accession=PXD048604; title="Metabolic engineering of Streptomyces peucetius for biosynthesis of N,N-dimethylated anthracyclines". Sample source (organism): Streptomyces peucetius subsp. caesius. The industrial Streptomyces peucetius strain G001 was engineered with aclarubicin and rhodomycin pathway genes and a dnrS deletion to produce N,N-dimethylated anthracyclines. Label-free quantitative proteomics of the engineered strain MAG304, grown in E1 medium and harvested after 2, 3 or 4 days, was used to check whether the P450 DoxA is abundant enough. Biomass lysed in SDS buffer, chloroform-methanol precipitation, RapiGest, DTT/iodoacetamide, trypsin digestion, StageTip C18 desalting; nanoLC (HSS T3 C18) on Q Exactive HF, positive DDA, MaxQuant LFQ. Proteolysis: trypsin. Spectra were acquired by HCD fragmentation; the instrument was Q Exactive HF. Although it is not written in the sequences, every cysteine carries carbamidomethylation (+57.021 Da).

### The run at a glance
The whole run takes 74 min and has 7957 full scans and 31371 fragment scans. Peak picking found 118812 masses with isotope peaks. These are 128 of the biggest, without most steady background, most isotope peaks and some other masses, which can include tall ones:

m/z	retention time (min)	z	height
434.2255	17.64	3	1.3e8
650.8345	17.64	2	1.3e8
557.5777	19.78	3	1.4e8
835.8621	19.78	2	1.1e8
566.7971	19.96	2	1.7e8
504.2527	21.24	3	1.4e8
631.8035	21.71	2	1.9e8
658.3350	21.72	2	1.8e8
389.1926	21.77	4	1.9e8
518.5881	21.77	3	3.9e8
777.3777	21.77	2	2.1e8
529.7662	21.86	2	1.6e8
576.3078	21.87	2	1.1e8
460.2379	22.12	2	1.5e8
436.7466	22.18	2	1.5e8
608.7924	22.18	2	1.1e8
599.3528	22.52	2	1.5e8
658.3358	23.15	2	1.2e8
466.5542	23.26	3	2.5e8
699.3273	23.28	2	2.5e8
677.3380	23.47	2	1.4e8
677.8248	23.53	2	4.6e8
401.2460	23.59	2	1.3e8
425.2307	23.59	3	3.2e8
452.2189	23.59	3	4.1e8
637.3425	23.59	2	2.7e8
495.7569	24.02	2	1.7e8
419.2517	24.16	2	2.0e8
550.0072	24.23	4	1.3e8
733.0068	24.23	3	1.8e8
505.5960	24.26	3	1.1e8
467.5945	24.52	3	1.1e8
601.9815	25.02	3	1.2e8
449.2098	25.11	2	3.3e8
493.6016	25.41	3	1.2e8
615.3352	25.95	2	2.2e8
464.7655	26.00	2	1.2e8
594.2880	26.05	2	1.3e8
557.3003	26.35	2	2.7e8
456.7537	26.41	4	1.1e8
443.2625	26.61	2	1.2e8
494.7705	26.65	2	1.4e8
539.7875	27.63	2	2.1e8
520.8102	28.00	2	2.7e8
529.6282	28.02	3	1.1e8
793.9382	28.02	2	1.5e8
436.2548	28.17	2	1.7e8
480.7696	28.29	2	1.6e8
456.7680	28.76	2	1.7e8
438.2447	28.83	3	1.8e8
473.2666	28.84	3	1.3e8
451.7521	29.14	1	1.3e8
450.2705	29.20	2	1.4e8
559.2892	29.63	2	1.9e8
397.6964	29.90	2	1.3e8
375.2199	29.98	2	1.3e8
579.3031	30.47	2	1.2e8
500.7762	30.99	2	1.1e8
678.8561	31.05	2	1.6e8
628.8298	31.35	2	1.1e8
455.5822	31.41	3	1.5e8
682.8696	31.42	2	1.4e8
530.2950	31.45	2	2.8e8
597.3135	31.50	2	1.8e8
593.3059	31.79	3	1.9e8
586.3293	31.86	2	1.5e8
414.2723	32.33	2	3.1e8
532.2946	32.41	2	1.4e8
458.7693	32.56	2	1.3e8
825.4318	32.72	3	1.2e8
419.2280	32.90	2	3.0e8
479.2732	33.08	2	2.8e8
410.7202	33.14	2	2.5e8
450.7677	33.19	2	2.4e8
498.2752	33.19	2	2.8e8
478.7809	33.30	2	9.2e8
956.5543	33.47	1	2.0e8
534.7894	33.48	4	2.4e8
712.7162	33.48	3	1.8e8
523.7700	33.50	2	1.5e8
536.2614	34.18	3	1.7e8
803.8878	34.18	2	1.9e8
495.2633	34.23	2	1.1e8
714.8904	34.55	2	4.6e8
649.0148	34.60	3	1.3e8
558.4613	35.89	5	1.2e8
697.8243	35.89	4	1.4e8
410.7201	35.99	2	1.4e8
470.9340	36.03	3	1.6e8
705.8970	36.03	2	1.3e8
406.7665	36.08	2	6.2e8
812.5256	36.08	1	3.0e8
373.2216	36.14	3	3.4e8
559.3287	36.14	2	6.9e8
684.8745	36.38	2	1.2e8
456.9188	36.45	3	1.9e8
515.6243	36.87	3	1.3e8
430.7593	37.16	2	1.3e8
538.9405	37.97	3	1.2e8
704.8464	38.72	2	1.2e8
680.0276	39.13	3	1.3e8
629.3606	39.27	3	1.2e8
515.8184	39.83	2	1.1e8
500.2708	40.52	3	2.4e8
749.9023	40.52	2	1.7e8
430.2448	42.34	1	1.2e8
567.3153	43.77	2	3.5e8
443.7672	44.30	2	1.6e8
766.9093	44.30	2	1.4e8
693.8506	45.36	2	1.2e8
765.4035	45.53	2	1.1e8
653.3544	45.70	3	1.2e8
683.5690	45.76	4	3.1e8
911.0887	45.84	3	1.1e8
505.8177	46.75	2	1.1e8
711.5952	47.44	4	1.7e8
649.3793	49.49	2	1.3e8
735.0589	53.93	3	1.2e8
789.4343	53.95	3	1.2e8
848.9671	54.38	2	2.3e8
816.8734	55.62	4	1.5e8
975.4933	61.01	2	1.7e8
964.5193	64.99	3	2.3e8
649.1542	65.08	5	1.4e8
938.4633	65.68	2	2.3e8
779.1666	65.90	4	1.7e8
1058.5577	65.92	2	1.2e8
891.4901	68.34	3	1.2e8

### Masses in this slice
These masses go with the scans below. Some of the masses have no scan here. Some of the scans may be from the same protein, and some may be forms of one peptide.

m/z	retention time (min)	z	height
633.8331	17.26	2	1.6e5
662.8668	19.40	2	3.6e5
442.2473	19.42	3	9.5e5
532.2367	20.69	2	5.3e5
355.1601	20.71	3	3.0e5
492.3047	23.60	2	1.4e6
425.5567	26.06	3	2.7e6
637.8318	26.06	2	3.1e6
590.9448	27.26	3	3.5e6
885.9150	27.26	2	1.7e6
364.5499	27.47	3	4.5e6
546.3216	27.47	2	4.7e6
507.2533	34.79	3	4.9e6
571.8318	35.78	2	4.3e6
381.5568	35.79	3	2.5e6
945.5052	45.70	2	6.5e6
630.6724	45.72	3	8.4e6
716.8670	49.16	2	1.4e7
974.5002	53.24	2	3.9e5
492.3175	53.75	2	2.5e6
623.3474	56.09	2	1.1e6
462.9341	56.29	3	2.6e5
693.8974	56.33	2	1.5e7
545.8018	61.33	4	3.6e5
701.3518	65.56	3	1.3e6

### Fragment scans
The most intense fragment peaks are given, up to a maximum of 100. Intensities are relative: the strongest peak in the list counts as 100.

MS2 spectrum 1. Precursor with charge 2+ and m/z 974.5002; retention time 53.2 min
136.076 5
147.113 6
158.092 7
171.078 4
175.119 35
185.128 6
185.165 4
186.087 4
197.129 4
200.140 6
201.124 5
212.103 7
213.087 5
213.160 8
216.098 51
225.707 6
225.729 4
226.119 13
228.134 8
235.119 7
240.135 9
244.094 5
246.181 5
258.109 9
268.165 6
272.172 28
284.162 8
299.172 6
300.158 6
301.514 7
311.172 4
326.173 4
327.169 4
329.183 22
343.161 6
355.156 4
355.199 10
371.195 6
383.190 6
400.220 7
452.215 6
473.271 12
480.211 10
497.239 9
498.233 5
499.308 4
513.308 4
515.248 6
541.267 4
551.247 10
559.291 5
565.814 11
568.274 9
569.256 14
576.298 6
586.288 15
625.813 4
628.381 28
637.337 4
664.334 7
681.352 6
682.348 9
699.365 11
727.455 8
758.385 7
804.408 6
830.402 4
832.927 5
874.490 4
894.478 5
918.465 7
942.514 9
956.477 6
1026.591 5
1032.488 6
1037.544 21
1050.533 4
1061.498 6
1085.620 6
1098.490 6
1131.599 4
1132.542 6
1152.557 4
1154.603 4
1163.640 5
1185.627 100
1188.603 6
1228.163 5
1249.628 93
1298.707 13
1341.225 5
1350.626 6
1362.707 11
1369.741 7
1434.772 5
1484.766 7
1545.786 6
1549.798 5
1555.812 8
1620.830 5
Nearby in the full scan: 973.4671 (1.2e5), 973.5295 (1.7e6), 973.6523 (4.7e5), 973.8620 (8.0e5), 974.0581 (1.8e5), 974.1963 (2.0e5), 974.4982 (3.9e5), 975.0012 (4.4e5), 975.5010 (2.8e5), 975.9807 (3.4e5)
Peaks accounted for: [(175.119, "y1"), (628.381, "y6"), (727.455, "y7"), (874.490, "y8"), (1037.544, "y9"), (1152.557, "y10"), (1249.628, "y11"), (1362.707, "y12"), (216.098, "b2"), (329.183, "b3"), (400.220, "b4"), (515.248, "b5"), (586.288, "b6"), (699.365, "b7"), (158.092, "y1-NH3"), (513.308, "y5-H2O"), (1185.627, "y11-CH4SO"), (1298.707, "y12-CH4SO"), (1555.812, "y15-CH4SO"), (311.172, "b3-H2O"), (383.190, "b4-NH3"), (497.239, "b5-H2O"), (568.274, "b6-H2O"), (569.256, "b6-NH3"), (681.352, "b7-H2O"), (682.348, "b7-NH3"), (258.109, "internal ADA"), (284.162, "internal VPS"), (299.172, "internal NIA"), (300.158, "internal IAD"), (326.173, "internal LPD"), (355.199, "internal VPSA"), (371.195, "internal IADA"), (136.076, "imm Y")]
Best hit: TNIADALPDYM(ox)VPSAVVR
ID confidence: confident, 99%
Alternative assignments: none in contention

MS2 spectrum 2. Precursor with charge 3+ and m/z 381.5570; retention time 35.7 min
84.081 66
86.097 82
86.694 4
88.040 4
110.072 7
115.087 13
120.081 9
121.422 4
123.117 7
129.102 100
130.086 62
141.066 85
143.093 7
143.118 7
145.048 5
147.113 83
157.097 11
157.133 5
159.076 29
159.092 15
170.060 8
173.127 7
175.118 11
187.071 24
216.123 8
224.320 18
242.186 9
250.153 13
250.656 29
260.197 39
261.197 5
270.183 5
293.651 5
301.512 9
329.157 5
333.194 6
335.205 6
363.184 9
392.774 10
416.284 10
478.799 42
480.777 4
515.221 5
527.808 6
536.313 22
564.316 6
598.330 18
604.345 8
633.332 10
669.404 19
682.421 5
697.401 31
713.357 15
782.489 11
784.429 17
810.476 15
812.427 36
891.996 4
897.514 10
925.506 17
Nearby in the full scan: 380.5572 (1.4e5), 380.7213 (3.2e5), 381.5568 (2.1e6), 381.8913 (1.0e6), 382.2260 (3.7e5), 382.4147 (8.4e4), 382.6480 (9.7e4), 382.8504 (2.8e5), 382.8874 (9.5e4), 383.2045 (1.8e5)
Peaks accounted for: [(147.113, "y1"), (260.197, "y2"), (416.284, "y4"), (392.774, "y7++"), (478.799, "y9++"), (536.313, "y10++"), (187.071, "b2"), (515.221, "b5"), (129.102, "y1-H2O"), (130.086, "y1-NH3"), (242.186, "y2-H2O"), (159.076, "a2"), (270.183, "internal VLG"), (329.157, "internal GDR"), (84.081, "imm K-NH3"), (86.097, "imm L/I"), (88.040, "imm D")]
Best hit: ADGDRVLGVLK
ID confidence: confident, 99%
Alternative assignments: none in contention

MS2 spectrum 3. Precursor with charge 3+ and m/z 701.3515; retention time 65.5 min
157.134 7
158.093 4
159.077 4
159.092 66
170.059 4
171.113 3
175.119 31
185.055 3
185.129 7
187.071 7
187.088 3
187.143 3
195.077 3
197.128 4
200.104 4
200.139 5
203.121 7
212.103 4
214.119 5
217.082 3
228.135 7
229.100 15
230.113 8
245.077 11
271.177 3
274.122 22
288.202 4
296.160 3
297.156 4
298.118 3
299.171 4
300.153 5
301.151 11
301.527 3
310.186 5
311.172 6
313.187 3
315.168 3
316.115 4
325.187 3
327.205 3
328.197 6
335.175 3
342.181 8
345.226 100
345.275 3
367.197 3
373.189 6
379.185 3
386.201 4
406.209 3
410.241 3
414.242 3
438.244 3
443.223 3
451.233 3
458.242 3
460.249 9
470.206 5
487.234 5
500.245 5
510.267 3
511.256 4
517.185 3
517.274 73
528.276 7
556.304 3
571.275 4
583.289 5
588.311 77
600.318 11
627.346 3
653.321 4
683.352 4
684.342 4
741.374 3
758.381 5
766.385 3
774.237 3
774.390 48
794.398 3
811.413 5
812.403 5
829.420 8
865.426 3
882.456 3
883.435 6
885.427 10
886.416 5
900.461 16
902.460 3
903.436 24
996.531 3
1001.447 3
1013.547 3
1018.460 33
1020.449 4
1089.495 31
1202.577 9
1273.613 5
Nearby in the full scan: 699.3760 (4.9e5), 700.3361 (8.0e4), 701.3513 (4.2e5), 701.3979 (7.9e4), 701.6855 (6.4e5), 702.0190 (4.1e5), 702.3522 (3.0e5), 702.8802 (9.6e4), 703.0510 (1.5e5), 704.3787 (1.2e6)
Peaks accounted for: [(175.119, "y1"), (288.202, "y2"), (345.226, "y3"), (460.249, "y4"), (517.274, "y5"), (588.311, "y6"), (774.390, "y7"), (903.436, "y8"), (1018.460, "y9"), (1089.495, "y10"), (1202.577, "y11"), (1273.613, "y12"), (865.426, "y16++"), (274.122, "b3"), (373.189, "b4"), (487.234, "b5"), (600.318, "b6"), (829.420, "b8"), (900.461, "b9"), (1013.547, "b10"), (158.093, "y1-NH3"), (271.177, "y2-NH3"), (328.197, "y3-NH3"), (443.223, "y4-NH3"), (500.245, "y5-NH3"), (379.185, "y7-NH3++"), (885.427, "y8-H2O"), (470.206, "b5-NH3"), (583.289, "b6-NH3"), (683.352, "b7-H2O"), (684.342, "b7-NH3"), (811.413, "b8-H2O"), (812.403, "b8-NH3"), (882.456, "b9-H2O"), (883.435, "b9-NH3"), (157.134, "internal AL-CO"), (159.077, "internal AD-CO"), (171.113, "internal GI"), (185.129, "internal AL"), (187.071, "internal AD"), (200.104, "internal QA"), (200.139, "internal NL-CO"), (212.103, "internal TQ-H2O"), (214.119, "internal VN"), (217.082, "internal DE-CO"), (228.135, "internal NL"), (230.113, "internal TQ"), (245.077, "internal DE"), (300.153, "internal LAD"), (301.151, "internal TQA"), (313.187, "internal QAL"), (316.115, "internal ADE"), (327.205, "internal VNL"), (458.242, "internal MVNL"), (159.092, "imm W")]
Best hit: AAMVNLTQALADEWAGDGIR
ID confidence: confident, 99%
Alternative assignments: none in contention

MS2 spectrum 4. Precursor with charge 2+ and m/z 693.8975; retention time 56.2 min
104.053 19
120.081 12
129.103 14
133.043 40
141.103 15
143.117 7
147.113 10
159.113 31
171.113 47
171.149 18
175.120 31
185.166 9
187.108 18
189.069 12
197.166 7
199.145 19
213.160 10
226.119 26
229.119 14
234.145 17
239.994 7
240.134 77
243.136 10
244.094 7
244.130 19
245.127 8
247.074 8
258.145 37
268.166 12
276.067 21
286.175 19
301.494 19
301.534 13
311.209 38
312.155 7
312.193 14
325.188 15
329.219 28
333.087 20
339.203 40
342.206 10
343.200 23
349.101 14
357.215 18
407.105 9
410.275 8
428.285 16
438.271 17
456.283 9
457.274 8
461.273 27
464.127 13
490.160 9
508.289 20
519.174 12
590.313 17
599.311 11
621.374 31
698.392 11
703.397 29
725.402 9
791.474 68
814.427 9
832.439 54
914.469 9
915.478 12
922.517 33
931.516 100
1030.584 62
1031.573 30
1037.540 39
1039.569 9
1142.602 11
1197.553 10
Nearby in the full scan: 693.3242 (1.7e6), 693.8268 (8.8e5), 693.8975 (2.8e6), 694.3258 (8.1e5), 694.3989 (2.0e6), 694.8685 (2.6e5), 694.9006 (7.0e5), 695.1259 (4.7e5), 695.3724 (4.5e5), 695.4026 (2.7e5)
Peaks accounted for: [(147.113, "y1"), (234.145, "y2"), (461.273, "y4"), (590.313, "y5"), (703.397, "y6"), (832.439, "y7"), (931.516, "y8"), (1030.584, "y9"), (171.113, "b2"), (258.145, "b3"), (357.215, "b4"), (456.283, "b5"), (129.103, "y1-H2O"), (329.219, "y3-H2O"), (343.200, "y6-H2O++"), (814.427, "y7-H2O"), (240.134, "b3-H2O"), (339.203, "b4-H2O"), (438.271, "b5-H2O"), (143.117, "a2"), (428.285, "a5"), (159.113, "internal SV-CO"), (171.149, "internal VV-CO"), (187.108, "internal SV"), (199.145, "internal VV"), (226.119, "internal GSV-H2O"), (229.119, "internal VE"), (243.136, "internal EI"), (244.094, "internal EN"), (244.130, "internal GSV"), (268.166, "internal SVV-H2O"), (286.175, "internal SVV"), (342.206, "internal VEI")]
Best hit: LGSVVVEIENLSK
ID confidence: confident, 99%
Alternative assignments: none in contention
Probably co-isolated: MGCDMVALSFVR (2+, m/z 693.32): y1 175.120, b2 189.069, b3 349.101, b4 464.127, y4 508.289, y5 621.374, y7 791.474, y8 922.517, y9 1037.540

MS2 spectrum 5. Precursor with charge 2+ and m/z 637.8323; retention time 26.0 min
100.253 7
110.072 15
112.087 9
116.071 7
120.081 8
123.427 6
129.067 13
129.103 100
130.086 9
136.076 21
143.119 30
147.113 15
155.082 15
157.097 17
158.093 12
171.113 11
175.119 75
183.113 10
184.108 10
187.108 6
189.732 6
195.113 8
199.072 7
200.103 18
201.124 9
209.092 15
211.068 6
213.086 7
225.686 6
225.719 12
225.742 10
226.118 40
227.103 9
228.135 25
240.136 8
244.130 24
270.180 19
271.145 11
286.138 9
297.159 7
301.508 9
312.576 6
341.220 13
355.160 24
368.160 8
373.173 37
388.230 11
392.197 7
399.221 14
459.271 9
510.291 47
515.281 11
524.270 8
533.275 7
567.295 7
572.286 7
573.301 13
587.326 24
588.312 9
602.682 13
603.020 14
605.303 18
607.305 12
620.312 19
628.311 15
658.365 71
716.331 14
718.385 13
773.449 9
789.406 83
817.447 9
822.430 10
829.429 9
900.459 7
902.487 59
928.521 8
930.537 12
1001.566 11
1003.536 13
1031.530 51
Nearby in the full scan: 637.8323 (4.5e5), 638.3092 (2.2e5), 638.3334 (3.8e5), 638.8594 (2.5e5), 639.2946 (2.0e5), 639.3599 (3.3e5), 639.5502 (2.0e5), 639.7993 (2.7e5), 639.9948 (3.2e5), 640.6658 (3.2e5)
Peaks accounted for: [(175.119, "y1"), (388.230, "y4"), (459.271, "y5"), (587.326, "y6"), (658.365, "y7"), (789.406, "y8"), (902.487, "y9"), (1031.530, "y10"), (244.130, "b2"), (373.173, "b3"), (158.093, "y1-NH3"), (226.118, "b2-H2O"), (227.103, "b2-NH3"), (355.160, "b3-H2O"), (112.087, "imm R-NH3")]
Best hit: DKELMAQAAAAR
ID confidence: confident, 99%
Alternative assignments: none in contention

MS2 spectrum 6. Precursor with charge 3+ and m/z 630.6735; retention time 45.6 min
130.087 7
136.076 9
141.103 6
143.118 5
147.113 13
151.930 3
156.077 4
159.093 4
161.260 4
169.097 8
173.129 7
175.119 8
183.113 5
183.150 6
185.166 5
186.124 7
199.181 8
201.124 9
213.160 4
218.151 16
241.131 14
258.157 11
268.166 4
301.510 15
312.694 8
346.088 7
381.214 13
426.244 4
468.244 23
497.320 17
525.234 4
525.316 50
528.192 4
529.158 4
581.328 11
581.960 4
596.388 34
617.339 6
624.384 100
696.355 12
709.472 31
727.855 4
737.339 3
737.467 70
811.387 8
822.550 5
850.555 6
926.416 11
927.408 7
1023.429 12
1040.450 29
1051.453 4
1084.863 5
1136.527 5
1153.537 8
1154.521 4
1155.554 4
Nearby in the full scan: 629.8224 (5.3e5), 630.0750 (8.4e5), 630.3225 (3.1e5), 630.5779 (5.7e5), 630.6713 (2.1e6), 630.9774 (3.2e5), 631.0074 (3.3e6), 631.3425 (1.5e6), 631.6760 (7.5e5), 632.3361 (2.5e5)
Peaks accounted for: [(147.113, "y1"), (218.151, "y2"), (381.214, "y3"), (468.244, "y4"), (581.328, "y5"), (696.355, "y6"), (811.387, "y7"), (926.416, "y8"), (1040.450, "y9"), (1153.537, "y10"), (258.157, "b2"), (426.244, "b4"), (525.316, "b5"), (624.384, "b6"), (312.694, "b6++"), (737.467, "b7"), (850.555, "b8"), (130.087, "y1-NH3"), (201.124, "y2-NH3"), (1023.429, "y9-NH3"), (1136.527, "y10-NH3"), (241.131, "b2-NH3"), (497.320, "a5"), (596.388, "a6"), (709.472, "a7"), (141.103, "internal PA-CO"), (169.097, "internal PA"), (185.166, "internal VL-CO"), (213.160, "internal VL"), (268.166, "internal PAV"), (346.088, "internal DDD"), (136.076, "imm Y")]
Best hit: TRPAVVLLNDDDLSYAK
ID confidence: confident, 99%
Alternative assignments: none in contention

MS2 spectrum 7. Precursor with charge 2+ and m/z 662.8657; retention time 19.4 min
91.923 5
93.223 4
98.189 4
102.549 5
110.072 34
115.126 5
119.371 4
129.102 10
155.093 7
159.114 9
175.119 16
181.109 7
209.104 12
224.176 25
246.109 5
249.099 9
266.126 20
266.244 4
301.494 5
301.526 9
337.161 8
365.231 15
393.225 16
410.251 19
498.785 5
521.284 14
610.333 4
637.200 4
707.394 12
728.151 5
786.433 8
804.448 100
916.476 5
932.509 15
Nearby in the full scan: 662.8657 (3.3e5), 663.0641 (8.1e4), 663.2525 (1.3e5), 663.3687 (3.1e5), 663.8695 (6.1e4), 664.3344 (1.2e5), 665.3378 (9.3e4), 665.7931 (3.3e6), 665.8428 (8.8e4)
Peaks accounted for: [(175.119, "y1"), (707.394, "y6"), (804.448, "y7"), (932.509, "y8"), (393.225, "b4"), (521.284, "b5"), (365.231, "a4"), (181.109, "internal AH-CO"), (209.104, "internal AH"), (266.126, "internal HQ"), (337.161, "internal AHQ"), (110.072, "imm H")]
Best hit: LAAHQPPGQLHR
ID confidence: fairly confident, 90%
Alternative assignments: none in contention

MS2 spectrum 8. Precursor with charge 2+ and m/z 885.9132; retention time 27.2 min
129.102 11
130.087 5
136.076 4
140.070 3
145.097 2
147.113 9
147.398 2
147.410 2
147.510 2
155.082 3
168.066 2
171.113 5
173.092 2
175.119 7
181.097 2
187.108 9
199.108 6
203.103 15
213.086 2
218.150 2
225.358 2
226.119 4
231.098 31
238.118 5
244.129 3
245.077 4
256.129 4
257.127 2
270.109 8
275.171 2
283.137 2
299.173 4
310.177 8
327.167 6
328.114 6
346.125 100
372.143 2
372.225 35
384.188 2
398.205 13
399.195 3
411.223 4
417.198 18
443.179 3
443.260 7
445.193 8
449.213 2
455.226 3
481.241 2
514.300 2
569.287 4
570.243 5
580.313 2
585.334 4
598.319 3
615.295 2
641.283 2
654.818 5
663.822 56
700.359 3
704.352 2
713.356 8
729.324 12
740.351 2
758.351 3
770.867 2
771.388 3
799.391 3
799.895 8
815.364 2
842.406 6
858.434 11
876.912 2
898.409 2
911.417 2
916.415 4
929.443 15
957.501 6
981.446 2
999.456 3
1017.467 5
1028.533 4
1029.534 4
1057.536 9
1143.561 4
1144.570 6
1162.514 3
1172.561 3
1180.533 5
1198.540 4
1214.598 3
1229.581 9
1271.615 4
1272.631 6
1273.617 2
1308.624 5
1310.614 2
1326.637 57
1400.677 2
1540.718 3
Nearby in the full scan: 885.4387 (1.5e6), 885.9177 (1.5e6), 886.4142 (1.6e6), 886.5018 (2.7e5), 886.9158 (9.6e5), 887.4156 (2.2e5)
Peaks accounted for: [(147.113, "y1"), (310.177, "y2"), (411.223, "y3"), (569.287, "y5"), (729.324, "y6"), (842.406, "y7"), (929.443, "y8"), (1057.536, "y9"), (1172.561, "y10"), (1229.581, "y11"), (615.295, "y11++"), (1326.637, "y12"), (663.822, "y12++"), (713.356, "y13++"), (1540.718, "y14"), (770.867, "y14++"), (231.098, "b2"), (346.125, "b3"), (445.193, "b4"), (129.102, "y1-H2O"), (130.087, "y1-NH3"), (1308.624, "y12-H2O"), (654.818, "y12-H2O++"), (704.352, "y13-H2O++"), (213.086, "b2-H2O"), (328.114, "b3-H2O"), (911.417, "b9-H2O"), (203.103, "a2"), (417.198, "a4"), (876.912, "precursor-H2O++"), (155.082, "internal PG"), (244.129, "internal DK"), (245.077, "internal ED"), (270.109, "internal PGD"), (398.205, "internal PGDK"), (598.319, "internal PGDKSI"), (136.076, "imm Y")]
Best hit: TEDVPGDKSICGTTYK
ID confidence: confident, 99%
Alternative assignments: none in contention

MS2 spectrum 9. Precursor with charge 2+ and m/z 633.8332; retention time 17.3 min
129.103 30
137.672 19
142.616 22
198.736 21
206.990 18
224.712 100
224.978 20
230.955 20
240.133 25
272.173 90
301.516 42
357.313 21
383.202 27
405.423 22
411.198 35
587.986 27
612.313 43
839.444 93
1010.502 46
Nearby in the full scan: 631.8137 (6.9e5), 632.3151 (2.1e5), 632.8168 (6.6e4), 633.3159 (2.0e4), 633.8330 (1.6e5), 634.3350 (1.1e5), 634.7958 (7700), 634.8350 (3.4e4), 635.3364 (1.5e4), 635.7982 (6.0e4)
Peaks accounted for: [(272.173, "y2"), (839.444, "y9"), (1010.502, "y11"), (383.202, "y3-H2O"), (240.133, "b2-NH3"), (411.198, "b4-NH3")]
Best hit: KQGNPVAGGGEPR
ID confidence: fairly confident, 90%
Alternative assignments: none in contention

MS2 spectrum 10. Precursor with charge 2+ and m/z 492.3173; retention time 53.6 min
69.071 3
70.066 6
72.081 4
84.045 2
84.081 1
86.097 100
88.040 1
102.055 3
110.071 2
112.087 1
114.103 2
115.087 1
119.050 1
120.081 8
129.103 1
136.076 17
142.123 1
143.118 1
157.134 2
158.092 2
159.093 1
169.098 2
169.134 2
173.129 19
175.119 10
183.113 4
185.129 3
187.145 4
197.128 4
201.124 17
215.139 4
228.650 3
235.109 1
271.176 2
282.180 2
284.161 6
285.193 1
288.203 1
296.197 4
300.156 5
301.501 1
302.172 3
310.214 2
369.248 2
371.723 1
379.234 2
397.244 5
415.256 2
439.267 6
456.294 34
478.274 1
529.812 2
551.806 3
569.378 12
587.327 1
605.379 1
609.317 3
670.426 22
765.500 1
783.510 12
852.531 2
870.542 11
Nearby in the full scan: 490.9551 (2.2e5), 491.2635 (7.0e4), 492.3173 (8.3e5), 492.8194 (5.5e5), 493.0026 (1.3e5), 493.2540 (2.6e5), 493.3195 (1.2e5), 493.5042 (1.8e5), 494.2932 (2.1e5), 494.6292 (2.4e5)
Peaks accounted for: [(175.119, "y1"), (288.203, "y2"), (456.294, "y4"), (228.650, "y4++"), (569.378, "y5"), (285.193, "y5++"), (670.426, "y6"), (783.510, "y7"), (870.542, "y8"), (201.124, "b2"), (415.256, "b4"), (158.092, "y1-NH3"), (271.176, "y2-NH3"), (439.267, "y4-NH3"), (765.500, "y7-H2O"), (852.531, "y8-H2O"), (183.113, "b2-H2O"), (296.197, "b3-H2O"), (397.244, "b4-H2O"), (173.129, "a2"), (157.134, "internal AI-CO"), (169.098, "internal PA"), (185.129, "internal AI"), (187.145, "internal LT-CO"), (197.128, "internal LT-H2O"), (215.139, "internal LT"), (282.180, "internal LPA"), (284.161, "internal SLT-H2O"), (302.172, "internal SLT"), (70.066, "imm P"), (86.097, "imm L/I"), (112.087, "imm R-NH3")]
Best hit: ISLTLPAIR
ID confidence: confident, 99%
Alternative assignments: none in contention

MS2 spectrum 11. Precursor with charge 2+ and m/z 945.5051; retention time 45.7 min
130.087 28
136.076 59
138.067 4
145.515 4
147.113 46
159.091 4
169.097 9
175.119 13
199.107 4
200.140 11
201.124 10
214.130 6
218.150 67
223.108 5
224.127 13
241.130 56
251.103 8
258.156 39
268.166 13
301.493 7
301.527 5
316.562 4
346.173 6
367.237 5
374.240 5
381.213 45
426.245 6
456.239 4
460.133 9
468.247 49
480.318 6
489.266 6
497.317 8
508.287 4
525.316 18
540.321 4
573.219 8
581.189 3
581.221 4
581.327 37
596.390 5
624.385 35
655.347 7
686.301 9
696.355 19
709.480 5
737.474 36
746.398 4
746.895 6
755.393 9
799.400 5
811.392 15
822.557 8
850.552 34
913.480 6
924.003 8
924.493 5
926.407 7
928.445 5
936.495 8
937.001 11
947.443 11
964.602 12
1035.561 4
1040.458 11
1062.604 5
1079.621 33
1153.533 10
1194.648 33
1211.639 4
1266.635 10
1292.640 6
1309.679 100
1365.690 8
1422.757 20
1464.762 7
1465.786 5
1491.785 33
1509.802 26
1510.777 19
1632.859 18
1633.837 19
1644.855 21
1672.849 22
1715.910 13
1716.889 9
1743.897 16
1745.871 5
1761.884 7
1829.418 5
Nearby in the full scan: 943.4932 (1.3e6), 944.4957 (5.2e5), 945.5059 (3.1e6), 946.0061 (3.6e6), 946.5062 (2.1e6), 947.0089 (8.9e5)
The same neutral mass as scan 6, at another charge and at about the same time. The peaks in common include scan 6's y3, y4, y5, y6, y7, y8, y9 and y10.
Peaks accounted for: [(147.113, "y1"), (218.150, "y2"), (381.213, "y3"), (468.247, "y4"), (581.327, "y5"), (696.355, "y6"), (811.392, "y7"), (926.407, "y8"), (1040.458, "y9"), (1153.533, "y10"), (1266.635, "y11"), (1365.690, "y12"), (1464.762, "y13"), (1632.859, "y15"), (258.156, "b2"), (426.245, "b4"), (525.316, "b5"), (624.385, "b6"), (737.474, "b7"), (850.552, "b8"), (964.602, "b9"), (1079.621, "b10"), (540.321, "b10++"), (1194.648, "b11"), (1309.679, "b12"), (655.347, "b12++"), (1422.757, "b13"), (1509.802, "b14"), (755.393, "b14++"), (1672.849, "b15"), (1743.897, "b16"), (130.087, "y1-NH3"), (200.140, "y2-H2O"), (201.124, "y2-NH3"), (241.130, "b2-NH3"), (508.287, "b5-NH3"), (1062.604, "b10-NH3"), (1292.640, "b12-NH3"), (1491.785, "b14-H2O"), (746.398, "b14-H2O++"), (746.895, "b14-NH3++"), (497.317, "a5"), (596.390, "a6"), (822.557, "a8"), (1644.855, "a15"), (936.495, "precursor-H2O++"), (937.001, "precursor-NH3++"), (169.097, "internal PA"), (223.108, "internal SY-CO"), (251.103, "internal SY"), (268.166, "internal PAV"), (367.237, "internal PAVV"), (460.133, "internal NDDD"), (480.318, "internal PAVVL"), (136.076, "imm Y")]
Best hit: TRPAVVLLNDDDLSYAK
ID confidence: confident, 99%
Alternative assignments: none in contention

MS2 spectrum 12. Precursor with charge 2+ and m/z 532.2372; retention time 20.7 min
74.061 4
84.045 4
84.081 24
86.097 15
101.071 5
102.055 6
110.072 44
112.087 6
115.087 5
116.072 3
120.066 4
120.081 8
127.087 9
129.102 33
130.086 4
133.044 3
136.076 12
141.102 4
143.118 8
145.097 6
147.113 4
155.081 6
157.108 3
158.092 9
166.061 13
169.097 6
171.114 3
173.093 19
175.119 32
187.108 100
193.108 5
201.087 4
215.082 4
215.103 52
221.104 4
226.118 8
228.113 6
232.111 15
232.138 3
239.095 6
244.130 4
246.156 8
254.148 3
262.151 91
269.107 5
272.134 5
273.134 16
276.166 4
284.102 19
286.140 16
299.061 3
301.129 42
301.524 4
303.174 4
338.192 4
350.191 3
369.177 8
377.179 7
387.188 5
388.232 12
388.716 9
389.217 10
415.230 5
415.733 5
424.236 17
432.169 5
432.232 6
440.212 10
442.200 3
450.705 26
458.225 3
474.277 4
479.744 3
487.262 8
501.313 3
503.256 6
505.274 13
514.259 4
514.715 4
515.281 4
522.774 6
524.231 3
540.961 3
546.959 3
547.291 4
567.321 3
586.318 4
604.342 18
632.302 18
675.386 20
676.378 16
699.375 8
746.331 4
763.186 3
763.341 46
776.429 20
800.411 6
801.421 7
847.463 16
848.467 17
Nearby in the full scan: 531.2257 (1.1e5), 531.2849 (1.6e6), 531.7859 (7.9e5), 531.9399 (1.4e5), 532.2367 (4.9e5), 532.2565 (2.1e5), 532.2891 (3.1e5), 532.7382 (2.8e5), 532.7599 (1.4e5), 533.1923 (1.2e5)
Peaks accounted for: [(175.119, "y1"), (388.232, "y3"), (503.256, "y4"), (632.302, "y5"), (763.341, "y6"), (450.705, "y7++"), (301.129, "b2"), (432.169, "b3"), (157.108, "y1-H2O"), (158.092, "y1-NH3"), (272.134, "y2-NH3"), (273.134, "a2"), (84.045, "imm E-H2O"), (102.055, "imm E"), (110.072, "imm H"), (112.087, "imm R-NH3"), (136.076, "imm Y")]
Best hit: YHMEDVNR
ID confidence: confident, 99%
Alternative assignments: none in contention

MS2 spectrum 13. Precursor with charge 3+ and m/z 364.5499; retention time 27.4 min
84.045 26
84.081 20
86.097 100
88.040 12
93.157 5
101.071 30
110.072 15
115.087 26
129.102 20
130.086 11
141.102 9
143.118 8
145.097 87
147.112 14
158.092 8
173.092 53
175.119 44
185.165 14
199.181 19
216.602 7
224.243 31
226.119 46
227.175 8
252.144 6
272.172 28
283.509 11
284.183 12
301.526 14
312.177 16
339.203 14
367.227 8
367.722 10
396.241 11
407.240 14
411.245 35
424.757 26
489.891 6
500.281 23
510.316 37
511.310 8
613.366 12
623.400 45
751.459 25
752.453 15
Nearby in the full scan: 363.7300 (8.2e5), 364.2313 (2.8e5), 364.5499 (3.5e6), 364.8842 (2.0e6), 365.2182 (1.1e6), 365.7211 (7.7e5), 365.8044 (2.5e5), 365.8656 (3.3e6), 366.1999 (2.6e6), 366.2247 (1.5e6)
Peaks accounted for: [(175.119, "y1"), (312.177, "y2"), (411.245, "y3"), (510.316, "y4"), (623.400, "y5"), (751.459, "y6"), (424.757, "y7++"), (283.509, "y7+++"), (173.092, "b2"), (158.092, "y1-NH3"), (367.722, "y6-NH3++"), (226.119, "b3-H2O"), (145.097, "a2"), (339.203, "internal PQL"), (84.045, "imm Q-NH3"), (86.097, "imm L/I"), (101.071, "imm Q"), (110.072, "imm H")]
Best hit: TAAPQLVVHR
ID confidence: confident, 99%
Alternative assignments: none in contention

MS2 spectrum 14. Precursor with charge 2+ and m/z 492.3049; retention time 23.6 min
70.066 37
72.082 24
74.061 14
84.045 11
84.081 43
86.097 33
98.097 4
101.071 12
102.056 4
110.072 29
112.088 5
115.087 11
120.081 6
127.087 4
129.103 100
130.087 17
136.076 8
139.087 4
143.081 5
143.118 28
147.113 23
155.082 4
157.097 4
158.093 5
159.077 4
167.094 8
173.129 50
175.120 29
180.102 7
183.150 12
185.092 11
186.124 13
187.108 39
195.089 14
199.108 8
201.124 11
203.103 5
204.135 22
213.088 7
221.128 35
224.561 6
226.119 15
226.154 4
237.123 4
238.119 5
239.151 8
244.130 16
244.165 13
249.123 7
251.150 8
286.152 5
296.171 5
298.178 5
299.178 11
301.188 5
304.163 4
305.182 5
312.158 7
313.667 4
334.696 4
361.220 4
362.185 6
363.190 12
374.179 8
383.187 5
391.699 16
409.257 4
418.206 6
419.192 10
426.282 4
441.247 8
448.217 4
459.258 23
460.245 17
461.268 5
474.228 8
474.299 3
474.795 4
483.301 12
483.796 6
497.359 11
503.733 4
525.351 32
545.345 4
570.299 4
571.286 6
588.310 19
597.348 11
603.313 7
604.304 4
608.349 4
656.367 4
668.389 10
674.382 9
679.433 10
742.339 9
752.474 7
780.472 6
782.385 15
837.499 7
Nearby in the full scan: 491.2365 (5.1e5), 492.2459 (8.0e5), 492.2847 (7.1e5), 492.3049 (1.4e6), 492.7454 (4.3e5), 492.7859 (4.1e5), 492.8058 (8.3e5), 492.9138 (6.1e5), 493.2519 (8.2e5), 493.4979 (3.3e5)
Peaks accounted for: no ion series assigned
Best hit: unassigned

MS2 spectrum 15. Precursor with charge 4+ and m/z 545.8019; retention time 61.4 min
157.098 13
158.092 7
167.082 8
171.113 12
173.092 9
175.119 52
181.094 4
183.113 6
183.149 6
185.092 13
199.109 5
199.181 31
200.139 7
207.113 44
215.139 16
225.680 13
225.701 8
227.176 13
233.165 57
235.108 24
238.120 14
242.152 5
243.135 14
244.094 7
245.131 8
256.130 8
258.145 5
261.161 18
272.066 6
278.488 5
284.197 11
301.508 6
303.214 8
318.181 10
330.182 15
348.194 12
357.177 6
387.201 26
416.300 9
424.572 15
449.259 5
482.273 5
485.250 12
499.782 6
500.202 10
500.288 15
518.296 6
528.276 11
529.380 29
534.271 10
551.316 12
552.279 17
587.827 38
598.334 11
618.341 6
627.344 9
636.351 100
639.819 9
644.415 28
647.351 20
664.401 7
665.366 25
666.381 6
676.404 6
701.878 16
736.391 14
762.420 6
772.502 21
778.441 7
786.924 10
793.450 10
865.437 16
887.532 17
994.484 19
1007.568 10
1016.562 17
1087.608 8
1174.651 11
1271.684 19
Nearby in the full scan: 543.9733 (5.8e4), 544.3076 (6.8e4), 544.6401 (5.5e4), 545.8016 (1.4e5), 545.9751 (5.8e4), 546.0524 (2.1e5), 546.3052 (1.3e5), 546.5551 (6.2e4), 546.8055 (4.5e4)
Peaks accounted for: [(175.119, "y1"), (303.214, "y2"), (416.300, "y3"), (529.380, "y4"), (644.415, "y5"), (772.502, "y6"), (887.532, "y7"), (1016.562, "y8"), (1087.608, "y9"), (1174.651, "y10"), (587.827, "y10++"), (1271.684, "y11"), (636.351, "y11++"), (424.572, "y11+++"), (701.878, "y12++"), (786.924, "y14++"), (261.161, "b2"), (348.194, "b3"), (665.366, "b6"), (778.441, "b7"), (158.092, "y1-NH3"), (200.139, "y3-NH3++"), (499.782, "y8-H2O++"), (627.344, "y11-H2O++"), (330.182, "b3-H2O"), (647.351, "b6-H2O"), (233.165, "a2"), (157.098, "internal PS-CO"), (167.082, "internal PS-H2O"), (171.113, "internal IG"), (185.092, "internal PS"), (199.181, "internal LI-CO"), (207.113, "internal SF-CO"), (227.176, "internal LI"), (235.108, "internal SF"), (238.120, "internal PSA-H2O"), (245.131, "internal LM"), (256.130, "internal PSA"), (284.197, "internal IGL"), (318.181, "internal FIG"), (500.202, "internal PSAED")]
Best hit: FLSFIGLMPSAEDKDLIKR
ID confidence: confident, 99%
Alternative assignments: none in contention

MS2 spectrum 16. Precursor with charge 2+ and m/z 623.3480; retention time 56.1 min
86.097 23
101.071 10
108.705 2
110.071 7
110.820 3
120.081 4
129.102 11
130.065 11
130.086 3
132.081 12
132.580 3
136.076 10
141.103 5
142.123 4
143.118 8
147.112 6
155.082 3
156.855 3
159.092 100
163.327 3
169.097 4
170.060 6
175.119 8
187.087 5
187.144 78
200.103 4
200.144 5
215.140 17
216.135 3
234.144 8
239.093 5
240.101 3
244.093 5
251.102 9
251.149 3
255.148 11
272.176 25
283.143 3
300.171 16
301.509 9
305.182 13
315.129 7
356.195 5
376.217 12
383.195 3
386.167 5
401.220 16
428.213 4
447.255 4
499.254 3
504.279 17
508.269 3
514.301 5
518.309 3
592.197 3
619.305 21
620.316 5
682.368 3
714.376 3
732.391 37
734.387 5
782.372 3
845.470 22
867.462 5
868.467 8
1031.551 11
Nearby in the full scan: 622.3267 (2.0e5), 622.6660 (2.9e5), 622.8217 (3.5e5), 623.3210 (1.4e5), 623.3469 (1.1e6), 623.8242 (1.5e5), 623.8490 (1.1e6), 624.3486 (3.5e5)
Peaks accounted for: [(147.112, "y1"), (234.144, "y2"), (305.182, "y3"), (376.217, "y4"), (447.255, "y5"), (504.279, "y6"), (619.305, "y7"), (732.391, "y8"), (845.470, "y9"), (1031.551, "y10"), (215.140, "b2"), (401.220, "b3"), (514.301, "b4"), (129.102, "y1-H2O"), (130.086, "y1-NH3"), (216.135, "y2-H2O"), (714.376, "y8-H2O"), (187.144, "a2"), (200.103, "internal GAA"), (244.093, "internal DGA"), (272.176, "internal LW-CO"), (300.171, "internal LW"), (315.129, "internal DGAA"), (86.097, "imm L/I"), (159.092, "imm W")]
Best hit: TLWLLDGAAASK
ID confidence: confident, 99%
Alternative assignments: none in contention

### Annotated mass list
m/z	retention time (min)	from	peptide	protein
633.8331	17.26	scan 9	KQGNPVAGGGEPR	-
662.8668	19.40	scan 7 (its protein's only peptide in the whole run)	LAAHQPPGQLHR	idi (rests on one peptide)
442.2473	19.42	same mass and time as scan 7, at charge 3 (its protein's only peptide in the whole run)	LAAHQPPGQLHR	idi (rests on one peptide)
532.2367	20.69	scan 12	YHMEDVNR	lepB
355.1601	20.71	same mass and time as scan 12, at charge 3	YHMEDVNR	lepB
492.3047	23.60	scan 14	no label	-
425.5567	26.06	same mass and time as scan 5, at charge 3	DKELMAQAAAAR	pgl
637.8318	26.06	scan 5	DKELMAQAAAAR	pgl
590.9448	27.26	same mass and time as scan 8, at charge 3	TEDVPGDKSICGTTYK	-
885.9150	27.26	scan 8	TEDVPGDKSICGTTYK	-
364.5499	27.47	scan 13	TAAPQLVVHR	pgl
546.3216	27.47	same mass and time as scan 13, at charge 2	TAAPQLVVHR	pgl
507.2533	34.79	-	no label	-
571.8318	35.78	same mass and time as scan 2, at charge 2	ADGDRVLGVLK	-
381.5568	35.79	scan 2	ADGDRVLGVLK	-
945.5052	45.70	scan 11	TRPAVVLLNDDDLSYAK	-
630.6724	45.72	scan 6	TRPAVVLLNDDDLSYAK	-
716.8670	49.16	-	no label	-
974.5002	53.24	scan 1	TNIADALPDYM(ox)VPSAVVR	-
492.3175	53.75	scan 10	ISLTLPAIR	pgl
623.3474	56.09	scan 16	TLWLLDGAAASK	pgl
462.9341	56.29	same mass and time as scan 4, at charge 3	LGSVVVEIENLSK	-
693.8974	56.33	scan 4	LGSVVVEIENLSK	-
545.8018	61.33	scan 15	FLSFIGLMPSAEDKDLIKR	lepB
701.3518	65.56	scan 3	AAMVNLTQALADEWAGDGIR	-

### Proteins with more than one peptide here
- Scans 5, 10, 13 and 16: 4 peptides of 6-phosphogluconolactonase (pgl, A0ABY6I3N1). These scans cover residues 2-23, 190-198 and 239-250 of its 261 residues.
- Scans 12 and 15: 2 peptides of Signal peptidase I (lepB, A0ABY6ILV6). These scans cover residues 138-156 and 222-229 of its 301 residues.